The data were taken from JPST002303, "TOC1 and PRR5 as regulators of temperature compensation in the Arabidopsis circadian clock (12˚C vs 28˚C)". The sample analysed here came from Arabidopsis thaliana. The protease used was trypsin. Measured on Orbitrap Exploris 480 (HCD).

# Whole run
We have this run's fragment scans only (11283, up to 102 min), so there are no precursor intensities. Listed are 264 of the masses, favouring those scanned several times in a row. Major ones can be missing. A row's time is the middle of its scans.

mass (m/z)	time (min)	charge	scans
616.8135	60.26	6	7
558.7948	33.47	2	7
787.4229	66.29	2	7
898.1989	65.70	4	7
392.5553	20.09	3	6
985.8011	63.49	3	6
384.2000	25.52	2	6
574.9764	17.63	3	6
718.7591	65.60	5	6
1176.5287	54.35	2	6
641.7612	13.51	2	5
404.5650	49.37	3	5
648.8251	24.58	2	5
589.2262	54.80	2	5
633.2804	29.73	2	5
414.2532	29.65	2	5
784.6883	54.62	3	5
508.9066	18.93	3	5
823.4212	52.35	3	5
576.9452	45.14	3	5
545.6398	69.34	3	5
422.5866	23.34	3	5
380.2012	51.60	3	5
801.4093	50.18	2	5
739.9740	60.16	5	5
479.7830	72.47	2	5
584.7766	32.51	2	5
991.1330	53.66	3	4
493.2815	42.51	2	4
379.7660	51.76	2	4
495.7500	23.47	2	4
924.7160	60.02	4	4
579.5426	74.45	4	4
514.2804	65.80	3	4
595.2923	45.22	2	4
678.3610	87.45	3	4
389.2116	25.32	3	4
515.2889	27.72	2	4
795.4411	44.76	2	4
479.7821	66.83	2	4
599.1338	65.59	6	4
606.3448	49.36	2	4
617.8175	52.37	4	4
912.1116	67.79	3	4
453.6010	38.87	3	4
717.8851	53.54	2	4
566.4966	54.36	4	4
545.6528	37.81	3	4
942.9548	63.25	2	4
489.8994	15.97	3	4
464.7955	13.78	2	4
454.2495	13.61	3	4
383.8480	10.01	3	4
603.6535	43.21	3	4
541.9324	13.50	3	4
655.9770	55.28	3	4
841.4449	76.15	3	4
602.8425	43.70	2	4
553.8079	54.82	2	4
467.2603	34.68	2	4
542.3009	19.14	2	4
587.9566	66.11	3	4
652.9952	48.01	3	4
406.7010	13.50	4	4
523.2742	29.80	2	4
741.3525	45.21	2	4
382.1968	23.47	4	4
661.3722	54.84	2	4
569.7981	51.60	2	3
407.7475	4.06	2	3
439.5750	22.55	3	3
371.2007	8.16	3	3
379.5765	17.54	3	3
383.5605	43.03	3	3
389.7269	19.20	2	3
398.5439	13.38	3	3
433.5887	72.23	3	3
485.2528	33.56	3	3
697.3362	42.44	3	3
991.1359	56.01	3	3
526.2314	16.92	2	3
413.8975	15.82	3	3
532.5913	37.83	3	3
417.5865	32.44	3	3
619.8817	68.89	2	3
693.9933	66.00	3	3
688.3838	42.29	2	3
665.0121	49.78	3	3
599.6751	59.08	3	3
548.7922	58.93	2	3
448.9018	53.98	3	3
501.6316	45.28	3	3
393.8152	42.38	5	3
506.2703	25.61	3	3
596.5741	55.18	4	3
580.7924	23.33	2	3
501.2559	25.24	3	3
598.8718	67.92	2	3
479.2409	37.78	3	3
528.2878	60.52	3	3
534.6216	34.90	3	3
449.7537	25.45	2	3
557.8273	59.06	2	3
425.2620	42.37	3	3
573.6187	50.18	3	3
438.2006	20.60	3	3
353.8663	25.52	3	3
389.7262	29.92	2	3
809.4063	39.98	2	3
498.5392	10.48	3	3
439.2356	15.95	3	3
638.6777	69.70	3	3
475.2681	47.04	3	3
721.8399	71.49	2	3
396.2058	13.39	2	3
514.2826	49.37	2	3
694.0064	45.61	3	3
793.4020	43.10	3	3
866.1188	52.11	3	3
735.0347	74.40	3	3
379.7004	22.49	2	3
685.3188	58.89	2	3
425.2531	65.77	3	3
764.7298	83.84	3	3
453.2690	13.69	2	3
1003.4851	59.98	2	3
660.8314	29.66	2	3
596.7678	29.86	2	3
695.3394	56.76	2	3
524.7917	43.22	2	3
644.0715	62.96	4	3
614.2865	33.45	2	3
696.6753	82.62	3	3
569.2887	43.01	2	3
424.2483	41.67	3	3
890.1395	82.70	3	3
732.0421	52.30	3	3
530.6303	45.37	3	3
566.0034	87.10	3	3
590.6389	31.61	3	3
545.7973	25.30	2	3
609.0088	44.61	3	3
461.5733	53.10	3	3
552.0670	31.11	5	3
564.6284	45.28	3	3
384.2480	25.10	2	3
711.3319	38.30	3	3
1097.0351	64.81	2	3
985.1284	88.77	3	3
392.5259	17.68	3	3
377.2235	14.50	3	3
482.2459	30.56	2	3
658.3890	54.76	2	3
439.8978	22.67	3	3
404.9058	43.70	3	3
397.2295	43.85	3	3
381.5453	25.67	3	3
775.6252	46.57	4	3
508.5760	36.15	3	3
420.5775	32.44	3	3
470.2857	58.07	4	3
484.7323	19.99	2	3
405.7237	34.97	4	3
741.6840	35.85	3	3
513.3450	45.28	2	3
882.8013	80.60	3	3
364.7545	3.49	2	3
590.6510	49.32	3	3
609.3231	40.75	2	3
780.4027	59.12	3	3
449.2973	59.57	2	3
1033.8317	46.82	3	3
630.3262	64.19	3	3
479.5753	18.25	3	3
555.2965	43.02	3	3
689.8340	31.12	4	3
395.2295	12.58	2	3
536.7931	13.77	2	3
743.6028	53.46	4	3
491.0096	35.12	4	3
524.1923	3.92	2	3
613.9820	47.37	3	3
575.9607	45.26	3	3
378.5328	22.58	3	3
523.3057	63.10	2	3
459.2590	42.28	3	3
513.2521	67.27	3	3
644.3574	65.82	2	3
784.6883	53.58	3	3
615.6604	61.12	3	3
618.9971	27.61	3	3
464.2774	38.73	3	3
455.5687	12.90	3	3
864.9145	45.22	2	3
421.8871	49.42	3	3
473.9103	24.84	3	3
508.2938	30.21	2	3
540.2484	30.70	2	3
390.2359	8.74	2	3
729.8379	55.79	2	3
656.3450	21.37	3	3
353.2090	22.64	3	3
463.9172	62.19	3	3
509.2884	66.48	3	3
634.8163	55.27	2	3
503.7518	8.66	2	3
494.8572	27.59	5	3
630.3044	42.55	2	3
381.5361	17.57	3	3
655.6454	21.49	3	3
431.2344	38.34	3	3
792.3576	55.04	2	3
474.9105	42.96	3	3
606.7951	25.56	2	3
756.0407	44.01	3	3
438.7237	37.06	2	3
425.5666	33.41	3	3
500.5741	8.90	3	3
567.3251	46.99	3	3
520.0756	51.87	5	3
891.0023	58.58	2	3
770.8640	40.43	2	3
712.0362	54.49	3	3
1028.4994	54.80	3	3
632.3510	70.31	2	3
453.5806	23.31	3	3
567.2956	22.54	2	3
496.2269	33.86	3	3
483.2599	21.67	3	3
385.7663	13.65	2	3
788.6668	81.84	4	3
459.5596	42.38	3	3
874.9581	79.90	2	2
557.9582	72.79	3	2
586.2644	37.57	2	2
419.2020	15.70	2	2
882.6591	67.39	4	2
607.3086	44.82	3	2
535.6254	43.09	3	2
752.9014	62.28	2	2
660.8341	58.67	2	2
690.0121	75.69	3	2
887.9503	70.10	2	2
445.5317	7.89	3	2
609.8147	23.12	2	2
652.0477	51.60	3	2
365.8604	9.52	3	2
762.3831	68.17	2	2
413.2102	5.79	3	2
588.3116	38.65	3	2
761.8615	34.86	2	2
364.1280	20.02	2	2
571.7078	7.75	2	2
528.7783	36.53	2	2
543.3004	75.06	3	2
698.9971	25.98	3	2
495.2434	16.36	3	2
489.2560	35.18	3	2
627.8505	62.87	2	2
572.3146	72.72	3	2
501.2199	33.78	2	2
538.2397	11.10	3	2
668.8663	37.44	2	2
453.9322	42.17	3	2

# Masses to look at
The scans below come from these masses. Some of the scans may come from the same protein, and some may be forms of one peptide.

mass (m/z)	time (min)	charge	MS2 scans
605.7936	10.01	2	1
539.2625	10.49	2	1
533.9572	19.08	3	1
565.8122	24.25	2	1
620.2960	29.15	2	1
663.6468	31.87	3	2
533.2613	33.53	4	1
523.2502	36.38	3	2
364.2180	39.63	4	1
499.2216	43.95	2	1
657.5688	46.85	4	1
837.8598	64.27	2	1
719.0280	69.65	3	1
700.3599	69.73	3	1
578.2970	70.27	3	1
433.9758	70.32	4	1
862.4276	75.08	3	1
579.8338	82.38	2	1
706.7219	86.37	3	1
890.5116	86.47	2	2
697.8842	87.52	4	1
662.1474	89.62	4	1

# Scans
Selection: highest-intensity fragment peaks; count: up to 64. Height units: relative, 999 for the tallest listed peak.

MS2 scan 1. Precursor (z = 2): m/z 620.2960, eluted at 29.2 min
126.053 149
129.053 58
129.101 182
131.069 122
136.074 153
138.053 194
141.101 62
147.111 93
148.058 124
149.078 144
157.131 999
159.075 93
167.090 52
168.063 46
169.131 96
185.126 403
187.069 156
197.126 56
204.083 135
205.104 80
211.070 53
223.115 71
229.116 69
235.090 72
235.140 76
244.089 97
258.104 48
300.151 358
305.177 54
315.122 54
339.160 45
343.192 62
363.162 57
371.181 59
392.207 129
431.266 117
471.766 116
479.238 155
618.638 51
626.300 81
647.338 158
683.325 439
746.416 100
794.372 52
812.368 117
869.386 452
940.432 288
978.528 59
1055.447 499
Leading candidate: ALDAGEGFSSSAK (prob. 99%)
From: Protein ROOT HAIR DEFECTIVE 3 (RHD3, P93042)
Explained peaks:
  147.111 y1 +K
  305.177 y3 +SA
  392.207 y4 +S
  479.238 y5 +S
  626.300 y6 +F
  683.325 y7 +G
  812.368 y8 +E
  869.386 y9 +G
  1055.447 y11 +DA
  185.126 b2 +AL
  300.151 b3 +D
  129.101 y1-H2O
  157.131 a2
  159.075 internal SA
  187.069 internal DA
  229.116 internal LD
  244.089 internal DAG
  258.104 internal AGE

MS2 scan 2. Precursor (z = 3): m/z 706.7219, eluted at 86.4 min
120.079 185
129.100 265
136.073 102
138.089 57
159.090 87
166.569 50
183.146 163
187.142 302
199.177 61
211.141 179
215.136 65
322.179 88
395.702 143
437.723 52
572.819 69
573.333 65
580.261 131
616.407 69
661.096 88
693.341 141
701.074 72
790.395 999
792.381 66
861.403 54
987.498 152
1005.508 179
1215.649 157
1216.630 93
Leading candidate: KILFEETGSPLIPLEEFR (prob. 60%); alternatively none of these (prob. 40%)
From: hypothetical protein (At3g03270, A0A384KMU4), if the peptide is right
Explained peaks:
  322.179 y2 +FR
  580.261 y4 +EE
  693.341 y5 +L
  790.395 y6 +P
  395.702 y6++
  1005.508 b9
  1215.649 b11 +PL
  987.498 b9-H2O
  183.146 internal PL-CO
  211.141 internal PL
  120.079 F immonium

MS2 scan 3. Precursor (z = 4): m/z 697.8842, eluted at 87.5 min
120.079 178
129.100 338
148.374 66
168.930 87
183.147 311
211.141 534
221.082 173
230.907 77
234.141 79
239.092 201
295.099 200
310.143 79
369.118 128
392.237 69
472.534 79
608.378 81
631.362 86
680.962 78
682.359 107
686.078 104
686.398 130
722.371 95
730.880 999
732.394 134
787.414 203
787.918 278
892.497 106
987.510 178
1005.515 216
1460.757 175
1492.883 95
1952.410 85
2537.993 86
Leading candidate: KILFEETGSPLIPLEEFREVNLSK (prob. 60%); alternatively none of these (prob. 40%)
From: hypothetical protein (At3g03270, A0A384KMU4), if the peptide is right
Explained peaks:
  234.141 y2 +SK
  682.359 y11++
  1460.757 y12 +P
  730.880 y12++
  787.414 y13++ +I
  892.497 y15++ +PL
  1005.515 b9
  129.100 y1-H2O
  722.371 y12-NH3++
  987.510 b9-H2O
  120.079 F immonium
  787.918 y13++ M+1

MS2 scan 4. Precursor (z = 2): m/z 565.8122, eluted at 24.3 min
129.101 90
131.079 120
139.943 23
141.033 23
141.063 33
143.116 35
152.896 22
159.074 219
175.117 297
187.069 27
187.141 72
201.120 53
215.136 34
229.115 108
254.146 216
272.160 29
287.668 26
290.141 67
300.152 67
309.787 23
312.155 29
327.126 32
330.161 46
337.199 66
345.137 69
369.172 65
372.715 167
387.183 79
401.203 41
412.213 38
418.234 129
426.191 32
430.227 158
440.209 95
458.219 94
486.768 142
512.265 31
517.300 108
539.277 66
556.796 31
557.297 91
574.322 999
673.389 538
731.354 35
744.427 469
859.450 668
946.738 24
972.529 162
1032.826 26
Leading candidate: GTLDAVGVKDR (prob. 99%)
From: Small ribosomal subunit protein uS12cz/uS12cy (rps12-A, P62126)
Explained peaks:
  175.117 y1 +R
  290.141 y2 +D
  418.234 y3 +K
  517.300 y4 +V
  574.322 y5 +G
  287.668 y5++
  673.389 y6 +V
  337.199 y6++
  744.427 y7 +A
  372.715 y7++
  859.450 y8 +D
  430.227 y8++
  972.529 y9 +L
  486.768 y9++
  159.074 b2 +GT
  272.160 b3 +L
  387.183 b4 +D
  458.219 b5 +A
  557.297 b6 +V
  401.203 y3-NH3
  141.063 b2-H2O
  254.146 b3-H2O
  369.172 b4-H2O
  440.209 b5-H2O
  539.277 b6-H2O
  131.079 a2
  556.796 prec-H2O++
  187.069 internal DA
  187.141 internal TL-CO
  201.120 internal LD-CO
  215.136 internal TL
  229.115 internal LD
  300.152 internal LDA
  330.161 internal TLD

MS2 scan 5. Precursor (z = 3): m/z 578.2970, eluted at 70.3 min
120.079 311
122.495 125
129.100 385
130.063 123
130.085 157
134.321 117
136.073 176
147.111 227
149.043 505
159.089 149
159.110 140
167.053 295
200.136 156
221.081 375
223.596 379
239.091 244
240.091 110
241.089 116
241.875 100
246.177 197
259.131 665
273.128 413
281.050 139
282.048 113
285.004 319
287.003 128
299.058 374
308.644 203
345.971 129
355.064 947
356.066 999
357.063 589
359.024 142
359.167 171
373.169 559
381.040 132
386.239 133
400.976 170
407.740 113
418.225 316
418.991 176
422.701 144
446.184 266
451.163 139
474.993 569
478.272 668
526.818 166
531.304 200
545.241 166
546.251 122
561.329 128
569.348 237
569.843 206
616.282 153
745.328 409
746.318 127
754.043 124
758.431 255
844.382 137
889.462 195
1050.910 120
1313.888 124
Leading candidate: HGHNVAEVMNLIGDVK (prob. 99%)
From: Ribose-phosphate pyrophosphokinase 5, chloroplastic (PRS5, O64888) (or a close relative)
Explained peaks:
  147.111 y1 +K
  246.177 y2 +V
  418.225 y4 +GD
  531.304 y5 +I
  758.431 y7 +NL
  889.462 y8 +M
  446.184 b4
  223.596 b4++
  273.128 b5++ +V
  616.282 b6 +A
  308.644 b6++
  745.328 b7 +E
  373.169 b7++
  422.701 b8++ +V
  545.241 b10++ +MN
  129.100 y1-H2O
  130.085 y1-NH3

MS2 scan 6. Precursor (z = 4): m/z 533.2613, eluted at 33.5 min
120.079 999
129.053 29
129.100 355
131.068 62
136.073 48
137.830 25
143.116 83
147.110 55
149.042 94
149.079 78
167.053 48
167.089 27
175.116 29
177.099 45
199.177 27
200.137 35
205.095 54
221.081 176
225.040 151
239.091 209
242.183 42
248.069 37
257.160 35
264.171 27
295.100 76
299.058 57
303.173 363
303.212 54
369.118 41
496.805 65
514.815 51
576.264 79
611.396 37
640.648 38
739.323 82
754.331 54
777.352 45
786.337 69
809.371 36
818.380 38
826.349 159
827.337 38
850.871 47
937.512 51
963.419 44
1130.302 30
Leading candidate: FGIIKGTM(+15.99)TTTHSYTGDQR (prob. 90%)
From: Glyceraldehyde-3-phosphate dehydrogenase GAPA1, chloroplastic (GAPA1, P25856) (or a close relative)
Explained peaks:
  175.116 y1 +R
  303.173 y2 +Q
  576.264 y5 +TGD
  739.323 y6 +Y
  826.349 y7 +S
  963.419 y8 +H
  786.337 y14++
  205.095 b2 +FG
  754.331 y14-CH4SO++
  177.099 a2
  242.183 internal IK
  120.079 F immonium
  136.073 Y immonium

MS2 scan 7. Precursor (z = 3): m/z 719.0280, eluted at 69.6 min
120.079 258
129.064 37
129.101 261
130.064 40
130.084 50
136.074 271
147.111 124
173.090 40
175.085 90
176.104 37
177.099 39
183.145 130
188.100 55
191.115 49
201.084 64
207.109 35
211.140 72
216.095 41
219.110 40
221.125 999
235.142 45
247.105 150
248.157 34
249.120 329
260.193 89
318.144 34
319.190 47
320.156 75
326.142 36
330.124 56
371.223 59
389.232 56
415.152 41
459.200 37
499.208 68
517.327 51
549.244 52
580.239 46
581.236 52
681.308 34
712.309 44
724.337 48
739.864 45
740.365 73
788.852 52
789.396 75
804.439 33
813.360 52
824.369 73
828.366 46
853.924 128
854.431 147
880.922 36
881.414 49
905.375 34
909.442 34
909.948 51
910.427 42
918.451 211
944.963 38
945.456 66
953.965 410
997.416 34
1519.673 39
Leading candidate: TFAEEVNAAFRDSAEKELK (prob. 90%)
From: Glyceraldehyde-3-phosphate dehydrogenase GAPA1, chloroplastic (GAPA1, P25856)
Explained peaks:
  147.111 y1 +K
  260.193 y2 +L
  389.232 y3 +E
  517.327 y4 +K
  804.439 y7 +SAE
  853.924 y15++
  918.451 y16++ +E
  953.965 y17++ +A
  249.120 b2 +TF
  320.156 b3 +A
  129.101 y1-H2O
  130.084 y1-NH3
  371.223 y3-H2O
  909.442 y16-H2O++
  944.963 y17-H2O++
  945.456 y17-NH3++
  221.125 a2
  173.090 internal AE-CO
  191.115 internal FA-CO
  201.084 internal AE
  219.110 internal FA
  330.124 internal AEE
  120.079 F immonium
  854.431 y15++ M+1
  909.948 y16-H2O++ M+1

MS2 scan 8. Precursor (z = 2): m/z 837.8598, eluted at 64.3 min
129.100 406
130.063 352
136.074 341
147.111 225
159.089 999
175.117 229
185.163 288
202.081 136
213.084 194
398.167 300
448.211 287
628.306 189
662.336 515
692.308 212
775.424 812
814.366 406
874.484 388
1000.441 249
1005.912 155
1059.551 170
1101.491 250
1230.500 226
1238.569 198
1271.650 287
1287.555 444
Leading candidate: NSWGETWGENGFYK (prob. 99%)
From: Cysteine protease RD19A (RD19A, P43296)
Explained peaks:
  147.111 y1 +K
  628.306 y5
  814.366 y7 +GE
  1000.441 y8 +W
  1101.491 y9 +T
  1287.555 y11 +GE
  202.081 b2 +NS
  129.100 y1-H2O
  136.074 Y immonium
  159.089 W immonium

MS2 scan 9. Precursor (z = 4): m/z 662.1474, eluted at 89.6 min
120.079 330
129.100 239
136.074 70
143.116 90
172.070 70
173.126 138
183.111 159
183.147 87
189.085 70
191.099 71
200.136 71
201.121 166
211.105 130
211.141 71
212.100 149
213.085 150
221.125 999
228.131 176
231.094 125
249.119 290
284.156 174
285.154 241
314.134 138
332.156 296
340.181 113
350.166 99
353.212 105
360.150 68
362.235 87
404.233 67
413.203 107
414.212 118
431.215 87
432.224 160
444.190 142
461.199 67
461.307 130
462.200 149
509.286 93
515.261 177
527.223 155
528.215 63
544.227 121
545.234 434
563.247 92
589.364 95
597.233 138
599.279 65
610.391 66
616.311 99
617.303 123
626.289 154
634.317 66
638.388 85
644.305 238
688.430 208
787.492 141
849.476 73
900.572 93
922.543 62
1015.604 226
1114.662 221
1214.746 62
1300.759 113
Leading candidate: LNGIALRVPTPNVSVVDLVVQVSKK (prob. 90%)
From: Glyceraldehyde-3-phosphate dehydrogenase GAPA1, chloroplastic (GAPA1, P25856) (or a close relative)
Explained peaks:
  362.235 y3 +SKK
  461.307 y4 +V
  589.364 y5 +Q
  688.430 y6 +V
  787.492 y7 +V
  900.572 y8 +L
  1015.604 y9 +D
  1114.662 y10 +V
  1300.759 y12 +SV
  228.131 b2 +LN
  285.154 b3 +G
  129.100 y1-H2O
  211.105 b2-NH3
  200.136 a2

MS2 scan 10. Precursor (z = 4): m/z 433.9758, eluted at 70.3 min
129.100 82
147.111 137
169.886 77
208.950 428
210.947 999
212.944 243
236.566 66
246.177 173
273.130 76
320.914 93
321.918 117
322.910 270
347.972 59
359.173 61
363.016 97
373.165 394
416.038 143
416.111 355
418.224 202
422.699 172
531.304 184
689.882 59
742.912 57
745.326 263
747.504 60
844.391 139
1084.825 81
The same neutral mass as scan 5, in a different charge state and at about the same time. Recurring here: that scan's b5++, b7, b7++, b8++, y1, y2, y4 and y5.
Leading candidate: HGHNVAEVMNLIGDVK (prob. 90%)
From: Ribose-phosphate pyrophosphokinase 5, chloroplastic (PRS5, O64888) (or a close relative)
Explained peaks:
  147.111 y1 +K
  246.177 y2 +V
  418.224 y4 +GD
  531.304 y5 +I
  273.130 b5++
  745.326 b7 +AE
  373.165 b7++
  844.391 b8 +V
  422.699 b8++
  129.100 y1-H2O

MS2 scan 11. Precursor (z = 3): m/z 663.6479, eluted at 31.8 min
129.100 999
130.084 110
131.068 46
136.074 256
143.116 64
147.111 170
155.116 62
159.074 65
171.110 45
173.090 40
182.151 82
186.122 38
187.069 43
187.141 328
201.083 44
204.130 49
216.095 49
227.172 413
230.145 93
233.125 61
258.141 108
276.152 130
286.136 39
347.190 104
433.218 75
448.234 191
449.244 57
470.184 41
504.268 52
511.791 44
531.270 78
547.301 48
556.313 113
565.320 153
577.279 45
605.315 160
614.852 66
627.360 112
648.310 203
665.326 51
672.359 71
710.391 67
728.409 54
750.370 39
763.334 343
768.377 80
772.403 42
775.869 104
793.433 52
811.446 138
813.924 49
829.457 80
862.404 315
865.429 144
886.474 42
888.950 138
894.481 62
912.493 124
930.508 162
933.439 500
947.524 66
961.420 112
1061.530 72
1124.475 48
Leading candidate: TGGLMKEEDYPYTGKDGK (prob. 90%)
From: Cysteine protease RD19A (RD19A, P43296)
Explained peaks:
  147.111 y1 +K
  204.130 y2 +G
  504.268 y5 +GKD
  605.315 y6 +T
  768.377 y7 +Y
  865.429 y8 +P
  433.218 y8++
  159.074 b2 +TG
  216.095 b3 +G
  961.420 b9
  1124.475 b10 +Y
  129.100 y1-H2O
  130.084 y1-NH3
  186.122 y2-H2O
  750.370 y7-H2O
  136.074 Y immonium

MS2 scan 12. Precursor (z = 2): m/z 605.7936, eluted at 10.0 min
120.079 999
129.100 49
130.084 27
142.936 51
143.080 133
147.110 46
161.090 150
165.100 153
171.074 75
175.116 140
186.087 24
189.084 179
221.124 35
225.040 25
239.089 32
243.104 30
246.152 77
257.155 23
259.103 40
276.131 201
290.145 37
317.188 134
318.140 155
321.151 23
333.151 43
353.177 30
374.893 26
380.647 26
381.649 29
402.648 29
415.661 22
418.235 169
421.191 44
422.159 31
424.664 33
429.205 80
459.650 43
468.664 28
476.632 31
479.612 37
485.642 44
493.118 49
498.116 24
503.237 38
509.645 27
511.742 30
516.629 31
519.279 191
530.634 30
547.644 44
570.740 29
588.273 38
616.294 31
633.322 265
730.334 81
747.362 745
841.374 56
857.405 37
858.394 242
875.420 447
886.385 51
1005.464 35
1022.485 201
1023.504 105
Leading candidate: STFQNNTTAAR (prob. 99%)
From: Uncharacterized protein (AN1_LOCUS15393, A0A654FEI1)
Explained peaks:
  175.116 y1 +R
  246.152 y2 +A
  317.188 y3 +A
  418.235 y4 +T
  519.279 y5 +T
  633.322 y6 +N
  747.362 y7 +N
  875.420 y8 +Q
  1022.485 y9 +F
  511.742 y9++
  189.084 b2 +ST
  616.294 y6-NH3
  730.334 y7-NH3
  857.405 y8-H2O
  858.394 y8-NH3
  429.205 y8-H2O++
  1005.464 y9-NH3
  503.237 y9-NH3++
  171.074 b2-H2O
  318.140 b3-H2O
  161.090 a2
  143.080 internal AA
  243.104 internal QN
  276.131 internal FQ
  120.079 F immonium

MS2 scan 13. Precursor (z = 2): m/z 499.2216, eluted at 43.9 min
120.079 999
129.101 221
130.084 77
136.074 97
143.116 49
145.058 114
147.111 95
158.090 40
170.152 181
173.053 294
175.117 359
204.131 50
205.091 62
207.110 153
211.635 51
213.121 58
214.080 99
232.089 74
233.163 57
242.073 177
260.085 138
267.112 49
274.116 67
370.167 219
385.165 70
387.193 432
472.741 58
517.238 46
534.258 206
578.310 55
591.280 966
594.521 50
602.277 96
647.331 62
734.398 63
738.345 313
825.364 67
Leading candidate: DGSFGFPDR (prob. 99%)
From: Uncharacterized protein (AN1_LOCUS15393, A0A654FEI1)
Explained peaks:
  175.117 y1 +R
  387.193 y3 +PD
  534.258 y4 +F
  591.280 y5 +G
  738.345 y6 +F
  173.053 b2 +DG
  260.085 b3 +S
  158.090 y1-NH3
  370.167 y3-NH3
  517.238 y4-NH3
  242.073 b3-H2O
  145.058 a2
  232.089 a3
  120.079 F immonium

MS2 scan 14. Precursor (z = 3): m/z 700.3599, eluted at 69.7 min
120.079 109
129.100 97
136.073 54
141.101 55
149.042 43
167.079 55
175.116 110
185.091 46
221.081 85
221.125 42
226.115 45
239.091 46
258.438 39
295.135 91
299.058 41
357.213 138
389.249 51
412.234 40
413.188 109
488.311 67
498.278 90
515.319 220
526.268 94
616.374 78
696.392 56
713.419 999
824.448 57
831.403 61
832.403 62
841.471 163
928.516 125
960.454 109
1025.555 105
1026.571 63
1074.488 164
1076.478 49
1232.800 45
Leading candidate: AGFHLTFGENPSQPQVTLR (prob. 99%)
From: MATH domain-containing protein (AXX17_At2g21090, A0A384KF20)
Explained peaks:
  175.116 y1 +R
  389.249 y3 +TL
  488.311 y4 +V
  616.374 y5 +Q
  713.419 y6 +P
  357.213 y6++
  841.471 y7 +Q
  928.516 y8 +S
  1025.555 y9 +P
  413.188 b4
  526.268 b5 +L
  831.403 b8 +TFG
  960.454 b9 +E
  1074.488 b10 +N
  696.392 y6-NH3
  824.448 y7-NH3
  412.234 y7-H2O++
  498.278 a5
  167.079 internal PS-H2O
  185.091 internal PS
  226.115 internal QP
  120.079 F immonium
  832.403 b8 M+1

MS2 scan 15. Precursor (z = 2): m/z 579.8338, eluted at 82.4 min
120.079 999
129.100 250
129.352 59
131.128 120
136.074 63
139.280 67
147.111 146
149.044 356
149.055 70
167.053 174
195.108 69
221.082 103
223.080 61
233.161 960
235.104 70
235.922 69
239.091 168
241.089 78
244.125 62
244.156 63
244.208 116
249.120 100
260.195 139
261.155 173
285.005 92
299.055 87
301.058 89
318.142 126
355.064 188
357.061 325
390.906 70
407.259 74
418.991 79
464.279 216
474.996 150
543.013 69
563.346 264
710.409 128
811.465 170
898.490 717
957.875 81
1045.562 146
Leading candidate: IFSTFVGFLK (prob. 99%)
From: Glutathione S-transferase DHAR3, chloroplastic (DHAR3, Q8LE52)
Explained peaks:
  147.111 y1 +K
  260.195 y2 +L
  407.259 y3 +F
  464.279 y4 +G
  563.346 y5 +V
  710.409 y6 +F
  811.465 y7 +T
  898.490 y8 +S
  1045.562 y9 +F
  261.155 b2 +IF
  129.100 y1-H2O
  233.161 a2
  235.104 internal FS
  249.120 internal TF
  120.079 F immonium

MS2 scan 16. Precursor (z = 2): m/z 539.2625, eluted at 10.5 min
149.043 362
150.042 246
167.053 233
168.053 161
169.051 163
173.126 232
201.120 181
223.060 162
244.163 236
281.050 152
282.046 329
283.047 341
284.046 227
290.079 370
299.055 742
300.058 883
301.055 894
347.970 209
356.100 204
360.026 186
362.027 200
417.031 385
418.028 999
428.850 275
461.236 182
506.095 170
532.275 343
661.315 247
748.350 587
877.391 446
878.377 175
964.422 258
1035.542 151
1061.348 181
Leading candidate: LSESEAANTR (prob. 99%)
From: MATH domain-containing protein (AXX17_At2g21090, A0A384KF20)
Explained peaks:
  461.236 y4
  532.275 y5 +A
  661.315 y6 +E
  748.350 y7 +S
  877.391 y8 +E
  964.422 y9 +S
  201.120 b2 +LS
  173.126 a2

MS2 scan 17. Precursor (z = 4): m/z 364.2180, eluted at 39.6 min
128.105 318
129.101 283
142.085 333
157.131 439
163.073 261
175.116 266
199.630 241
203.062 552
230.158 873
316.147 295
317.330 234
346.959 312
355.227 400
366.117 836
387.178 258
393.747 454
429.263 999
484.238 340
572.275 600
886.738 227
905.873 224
Leading candidate: LSDAPLAIVDKRR (prob. 99%)
From: Ribose-phosphate pyrophosphokinase 5, chloroplastic (PRS5, O64888) (or a close relative)
Explained peaks:
  175.116 y1 +R
  230.158 y3++ +KR
  393.747 y6++ +IVD
  429.263 y7++ +A
  316.147 b3 +LSD
  387.178 b4 +A
  484.238 b5 +P

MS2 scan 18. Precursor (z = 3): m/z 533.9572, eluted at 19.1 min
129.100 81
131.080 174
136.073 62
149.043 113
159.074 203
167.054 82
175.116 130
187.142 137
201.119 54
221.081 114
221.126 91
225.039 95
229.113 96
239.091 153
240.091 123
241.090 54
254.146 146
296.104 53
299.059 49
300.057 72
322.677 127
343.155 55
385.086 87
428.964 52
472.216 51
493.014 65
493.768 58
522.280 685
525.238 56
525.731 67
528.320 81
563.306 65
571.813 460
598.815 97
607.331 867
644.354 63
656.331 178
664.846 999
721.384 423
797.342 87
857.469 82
Against scan 4, this peptide measures about 469.24 Da heavier. The peaks in common include that scan's b2 and y1. Moved by the same mass, divided by the ion's charge: scan 4's y5++ to 522.280 (y9++ here), y6++ to 571.813 (y10++ here), y7++ to 607.331 (y11++ here), y8++ to 664.846 (y12++ here), y9++ to 721.384 (y13++ here).
Leading candidate: GTLDAVGVKDRQQGR (prob. 99%)
From: Small ribosomal subunit protein uS12cz/uS12cy (rps12-A, P62126)
Explained peaks:
  175.116 y1 +R
  644.354 y5
  322.677 y5++
  493.768 y8++ +VKD
  522.280 y9++ +G
  571.813 y10++ +V
  607.331 y11++ +A
  664.846 y12++ +D
  721.384 y13++ +L
  159.074 b2 +GT
  563.306 y10-NH3++
  598.815 y11-NH3++
  656.331 y12-NH3++
  254.146 b3-H2O
  131.080 a2
  201.119 internal LD-CO
  229.113 internal LD
  343.155 internal DAVG

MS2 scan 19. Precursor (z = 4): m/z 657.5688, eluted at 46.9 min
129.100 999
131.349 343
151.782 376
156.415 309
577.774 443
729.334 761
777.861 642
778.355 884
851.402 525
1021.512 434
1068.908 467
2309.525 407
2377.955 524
Leading candidate: SRLGNELSESPSFSDGLHSSEHVR (prob. 60%); alternatively none of these (prob. 40%)
From: Uncharacterized protein (AN1_LOCUS15393, A0A654FEI1), if the peptide is right
Explained peaks:
  851.402 y7
  1021.512 y9 +GL
  729.334 y13++
  777.861 y14++ +P

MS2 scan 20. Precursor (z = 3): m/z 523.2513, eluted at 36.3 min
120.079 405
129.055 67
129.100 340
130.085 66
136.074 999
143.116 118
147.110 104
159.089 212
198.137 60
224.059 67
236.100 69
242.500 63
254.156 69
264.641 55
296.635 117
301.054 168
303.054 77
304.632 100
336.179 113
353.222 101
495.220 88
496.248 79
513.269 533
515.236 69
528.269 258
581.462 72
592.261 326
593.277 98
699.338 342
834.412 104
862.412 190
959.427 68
Leading candidate: no peptide assigned

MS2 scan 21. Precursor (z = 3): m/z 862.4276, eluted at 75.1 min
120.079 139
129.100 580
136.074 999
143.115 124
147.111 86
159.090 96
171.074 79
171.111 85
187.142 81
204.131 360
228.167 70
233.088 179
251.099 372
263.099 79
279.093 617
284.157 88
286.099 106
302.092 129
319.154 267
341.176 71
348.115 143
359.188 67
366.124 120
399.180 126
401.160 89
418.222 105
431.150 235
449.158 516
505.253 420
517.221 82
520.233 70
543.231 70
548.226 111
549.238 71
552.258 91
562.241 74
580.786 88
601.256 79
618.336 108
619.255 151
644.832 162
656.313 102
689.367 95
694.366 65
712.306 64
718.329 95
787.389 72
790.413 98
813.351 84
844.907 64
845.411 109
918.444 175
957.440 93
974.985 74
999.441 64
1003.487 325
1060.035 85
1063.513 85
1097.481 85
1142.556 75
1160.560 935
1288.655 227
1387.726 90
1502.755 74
Leading candidate: YDSTLGIFDADVKPSGETAISVDGK (prob. 99%)
From: Glyceraldehyde-3-phosphate dehydrogenase GAPA1, chloroplastic (GAPA1, P25856)
Explained peaks:
  147.111 y1 +K
  204.131 y2 +G
  319.154 y3 +D
  418.222 y4 +V
  505.253 y5 +S
  618.336 y6 +I
  689.367 y7 +A
  790.413 y8 +T
  1063.513 y11 +SGE
  1160.560 y12 +P
  580.786 y12++
  1288.655 y13 +K
  644.832 y13++
  1387.726 y14 +V
  694.366 y14++
  1502.755 y15 +D
  787.389 y16++ +A
  844.907 y17++ +D
  918.444 y18++ +F
  974.985 y19++ +I
  1003.487 y20++ +G
  1060.035 y21++ +L
  279.093 b2 +YD
  366.124 b3 +S
  129.100 y1-H2O
  1142.556 y12-H2O
  348.115 b3-H2O
  449.158 b4-H2O
  562.241 b5-H2O
  619.255 b6-H2O
  251.099 a2
  143.115 internal LG-CO
  171.111 internal LG
  228.167 internal VK
  263.099 internal FD
  302.092 internal DAD
  359.188 internal STLG
  401.160 internal DADV
  543.231 internal PSGETA
  120.079 F immonium
  136.074 Y immonium
  845.411 y17++ M+1

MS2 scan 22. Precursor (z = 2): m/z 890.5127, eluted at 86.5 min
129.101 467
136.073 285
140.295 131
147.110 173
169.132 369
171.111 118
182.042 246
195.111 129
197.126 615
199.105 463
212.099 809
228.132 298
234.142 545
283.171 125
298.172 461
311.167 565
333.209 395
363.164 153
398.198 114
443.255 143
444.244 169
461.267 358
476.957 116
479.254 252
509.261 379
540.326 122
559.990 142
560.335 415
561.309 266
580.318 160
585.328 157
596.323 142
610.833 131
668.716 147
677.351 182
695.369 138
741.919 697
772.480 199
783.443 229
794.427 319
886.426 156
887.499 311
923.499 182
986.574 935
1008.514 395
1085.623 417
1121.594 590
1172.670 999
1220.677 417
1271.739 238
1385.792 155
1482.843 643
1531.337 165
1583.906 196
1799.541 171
Leading candidate: VPTPNVSVVDLVVQVSK (prob. 95%)
From: Glyceraldehyde-3-phosphate dehydrogenase GAPA1, chloroplastic (GAPA1, P25856) (or a close relative)
Explained peaks:
  147.110 y1 +K
  234.142 y2 +S
  333.209 y3 +V
  461.267 y4 +Q
  560.335 y5 +V
  772.480 y7 +LV
  887.499 y8 +D
  986.574 y9 +V
  1172.670 y11 +SV
  1271.739 y12 +V
  1385.792 y13 +N
  1482.843 y14 +P
  741.919 y14++
  197.126 b2 +VP
  298.172 b3 +T
  509.261 b5 +PN
  695.369 b7 +VS
  794.427 b8 +V
  1008.514 b10 +VD
  1121.594 b11 +L
  1220.677 b12 +V
  129.101 y1-H2O
  443.255 y4-H2O
  444.244 y4-NH3
  783.443 y15-H2O++
  677.351 b7-H2O
  169.132 a2
  171.111 internal PT-CO
  199.105 internal PT
  212.099 internal PN
  228.132 internal VQ
  311.167 internal PNV
  398.198 internal PNVS

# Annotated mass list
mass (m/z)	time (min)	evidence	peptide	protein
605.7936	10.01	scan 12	STFQNNTTAAR	Uncharacterized protein (A0A654FEI1)
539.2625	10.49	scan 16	LSESEAANTR	MATH domain-containing protein (A0A384KF20)
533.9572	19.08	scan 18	GTLDAVGVKDRQQGR	rps12-A
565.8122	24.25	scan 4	GTLDAVGVKDR	rps12-A
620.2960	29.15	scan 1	ALDAGEGFSSSAK	RHD3
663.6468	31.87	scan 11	TGGLMKEEDYPYTGKDGK	RD19A
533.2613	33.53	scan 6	FGIIKGTM(+15.99)TTTHSYTGDQR	GAPA1 (or a close relative)
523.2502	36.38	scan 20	no label	-
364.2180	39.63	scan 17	LSDAPLAIVDKRR	PRS5 (or a close relative)
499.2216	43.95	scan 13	DGSFGFPDR	Uncharacterized protein (A0A654FEI1)
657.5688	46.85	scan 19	SRLGNELSESPSFSDGLHSSEHVR (uncertain)	Uncharacterized protein (A0A654FEI1), if the peptide is right
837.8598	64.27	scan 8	NSWGETWGENGFYK	RD19A
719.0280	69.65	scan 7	TFAEEVNAAFRDSAEKELK	GAPA1
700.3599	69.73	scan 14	AGFHLTFGENPSQPQVTLR	MATH domain-containing protein (A0A384KF20)
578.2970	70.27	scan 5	HGHNVAEVMNLIGDVK	PRS5 (or a close relative)
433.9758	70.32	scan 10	HGHNVAEVMNLIGDVK	PRS5 (or a close relative)
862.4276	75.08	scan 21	YDSTLGIFDADVKPSGETAISVDGK	GAPA1
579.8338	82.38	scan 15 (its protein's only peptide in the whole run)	IFSTFVGFLK	DHAR3 (rests on one peptide)
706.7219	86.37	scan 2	KILFEETGSPLIPLEEFR (uncertain)	hypothetical protein (A0A384KMU4), if the peptide is right
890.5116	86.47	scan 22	VPTPNVSVVDLVVQVSK	GAPA1 (or a close relative)
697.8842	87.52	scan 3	KILFEETGSPLIPLEEFREVNLSK (uncertain)	hypothetical protein (A0A384KMU4), if the peptide is right
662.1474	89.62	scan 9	LNGIALRVPTPNVSVVDLVVQVSKK	GAPA1 (or a close relative)

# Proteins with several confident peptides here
- Scans 4 and 18: 2 peptides of Small ribosomal subunit protein uS12cz/uS12cy (rps12-A, P62126). These scans cover residues 100-114 of its 123 residues.
- Scans 5, 10 and 17: 2 peptides of Ribose-phosphate pyrophosphokinase 5, chloroplastic (PRS5, O64888). These scans cover residues 259-287 of its 394 residues. Each could also come from a close relative.
- Scans 6, 7, 9, 21 and 22: 5 peptides of Glyceraldehyde-3-phosphate dehydrogenase GAPA1, chloroplastic (GAPA1, P25856). These scans cover residues 108-132, 229-247 and 288-331 of its 396 residues. 3 of the peptides could also come from a close relative.
- Scans 8 and 11: 2 peptides of Cysteine protease RD19A (RD19A, P43296). These scans cover residues 221-238 and 329-342 of its 368 residues.
- Scans 12 and 13: 2 peptides of Uncharacterized protein (AN1_LOCUS15393, A0A654FEI1). These scans cover residues 679-687 and 1542-1552 of its 2212 residues. Scan 19 may belong here too.
- Scans 14 and 16: 2 peptides of MATH domain-containing protein (AXX17_At2g21090, A0A384KF20). These scans cover residues 747-765 and 1392-1401 of its 1674 residues.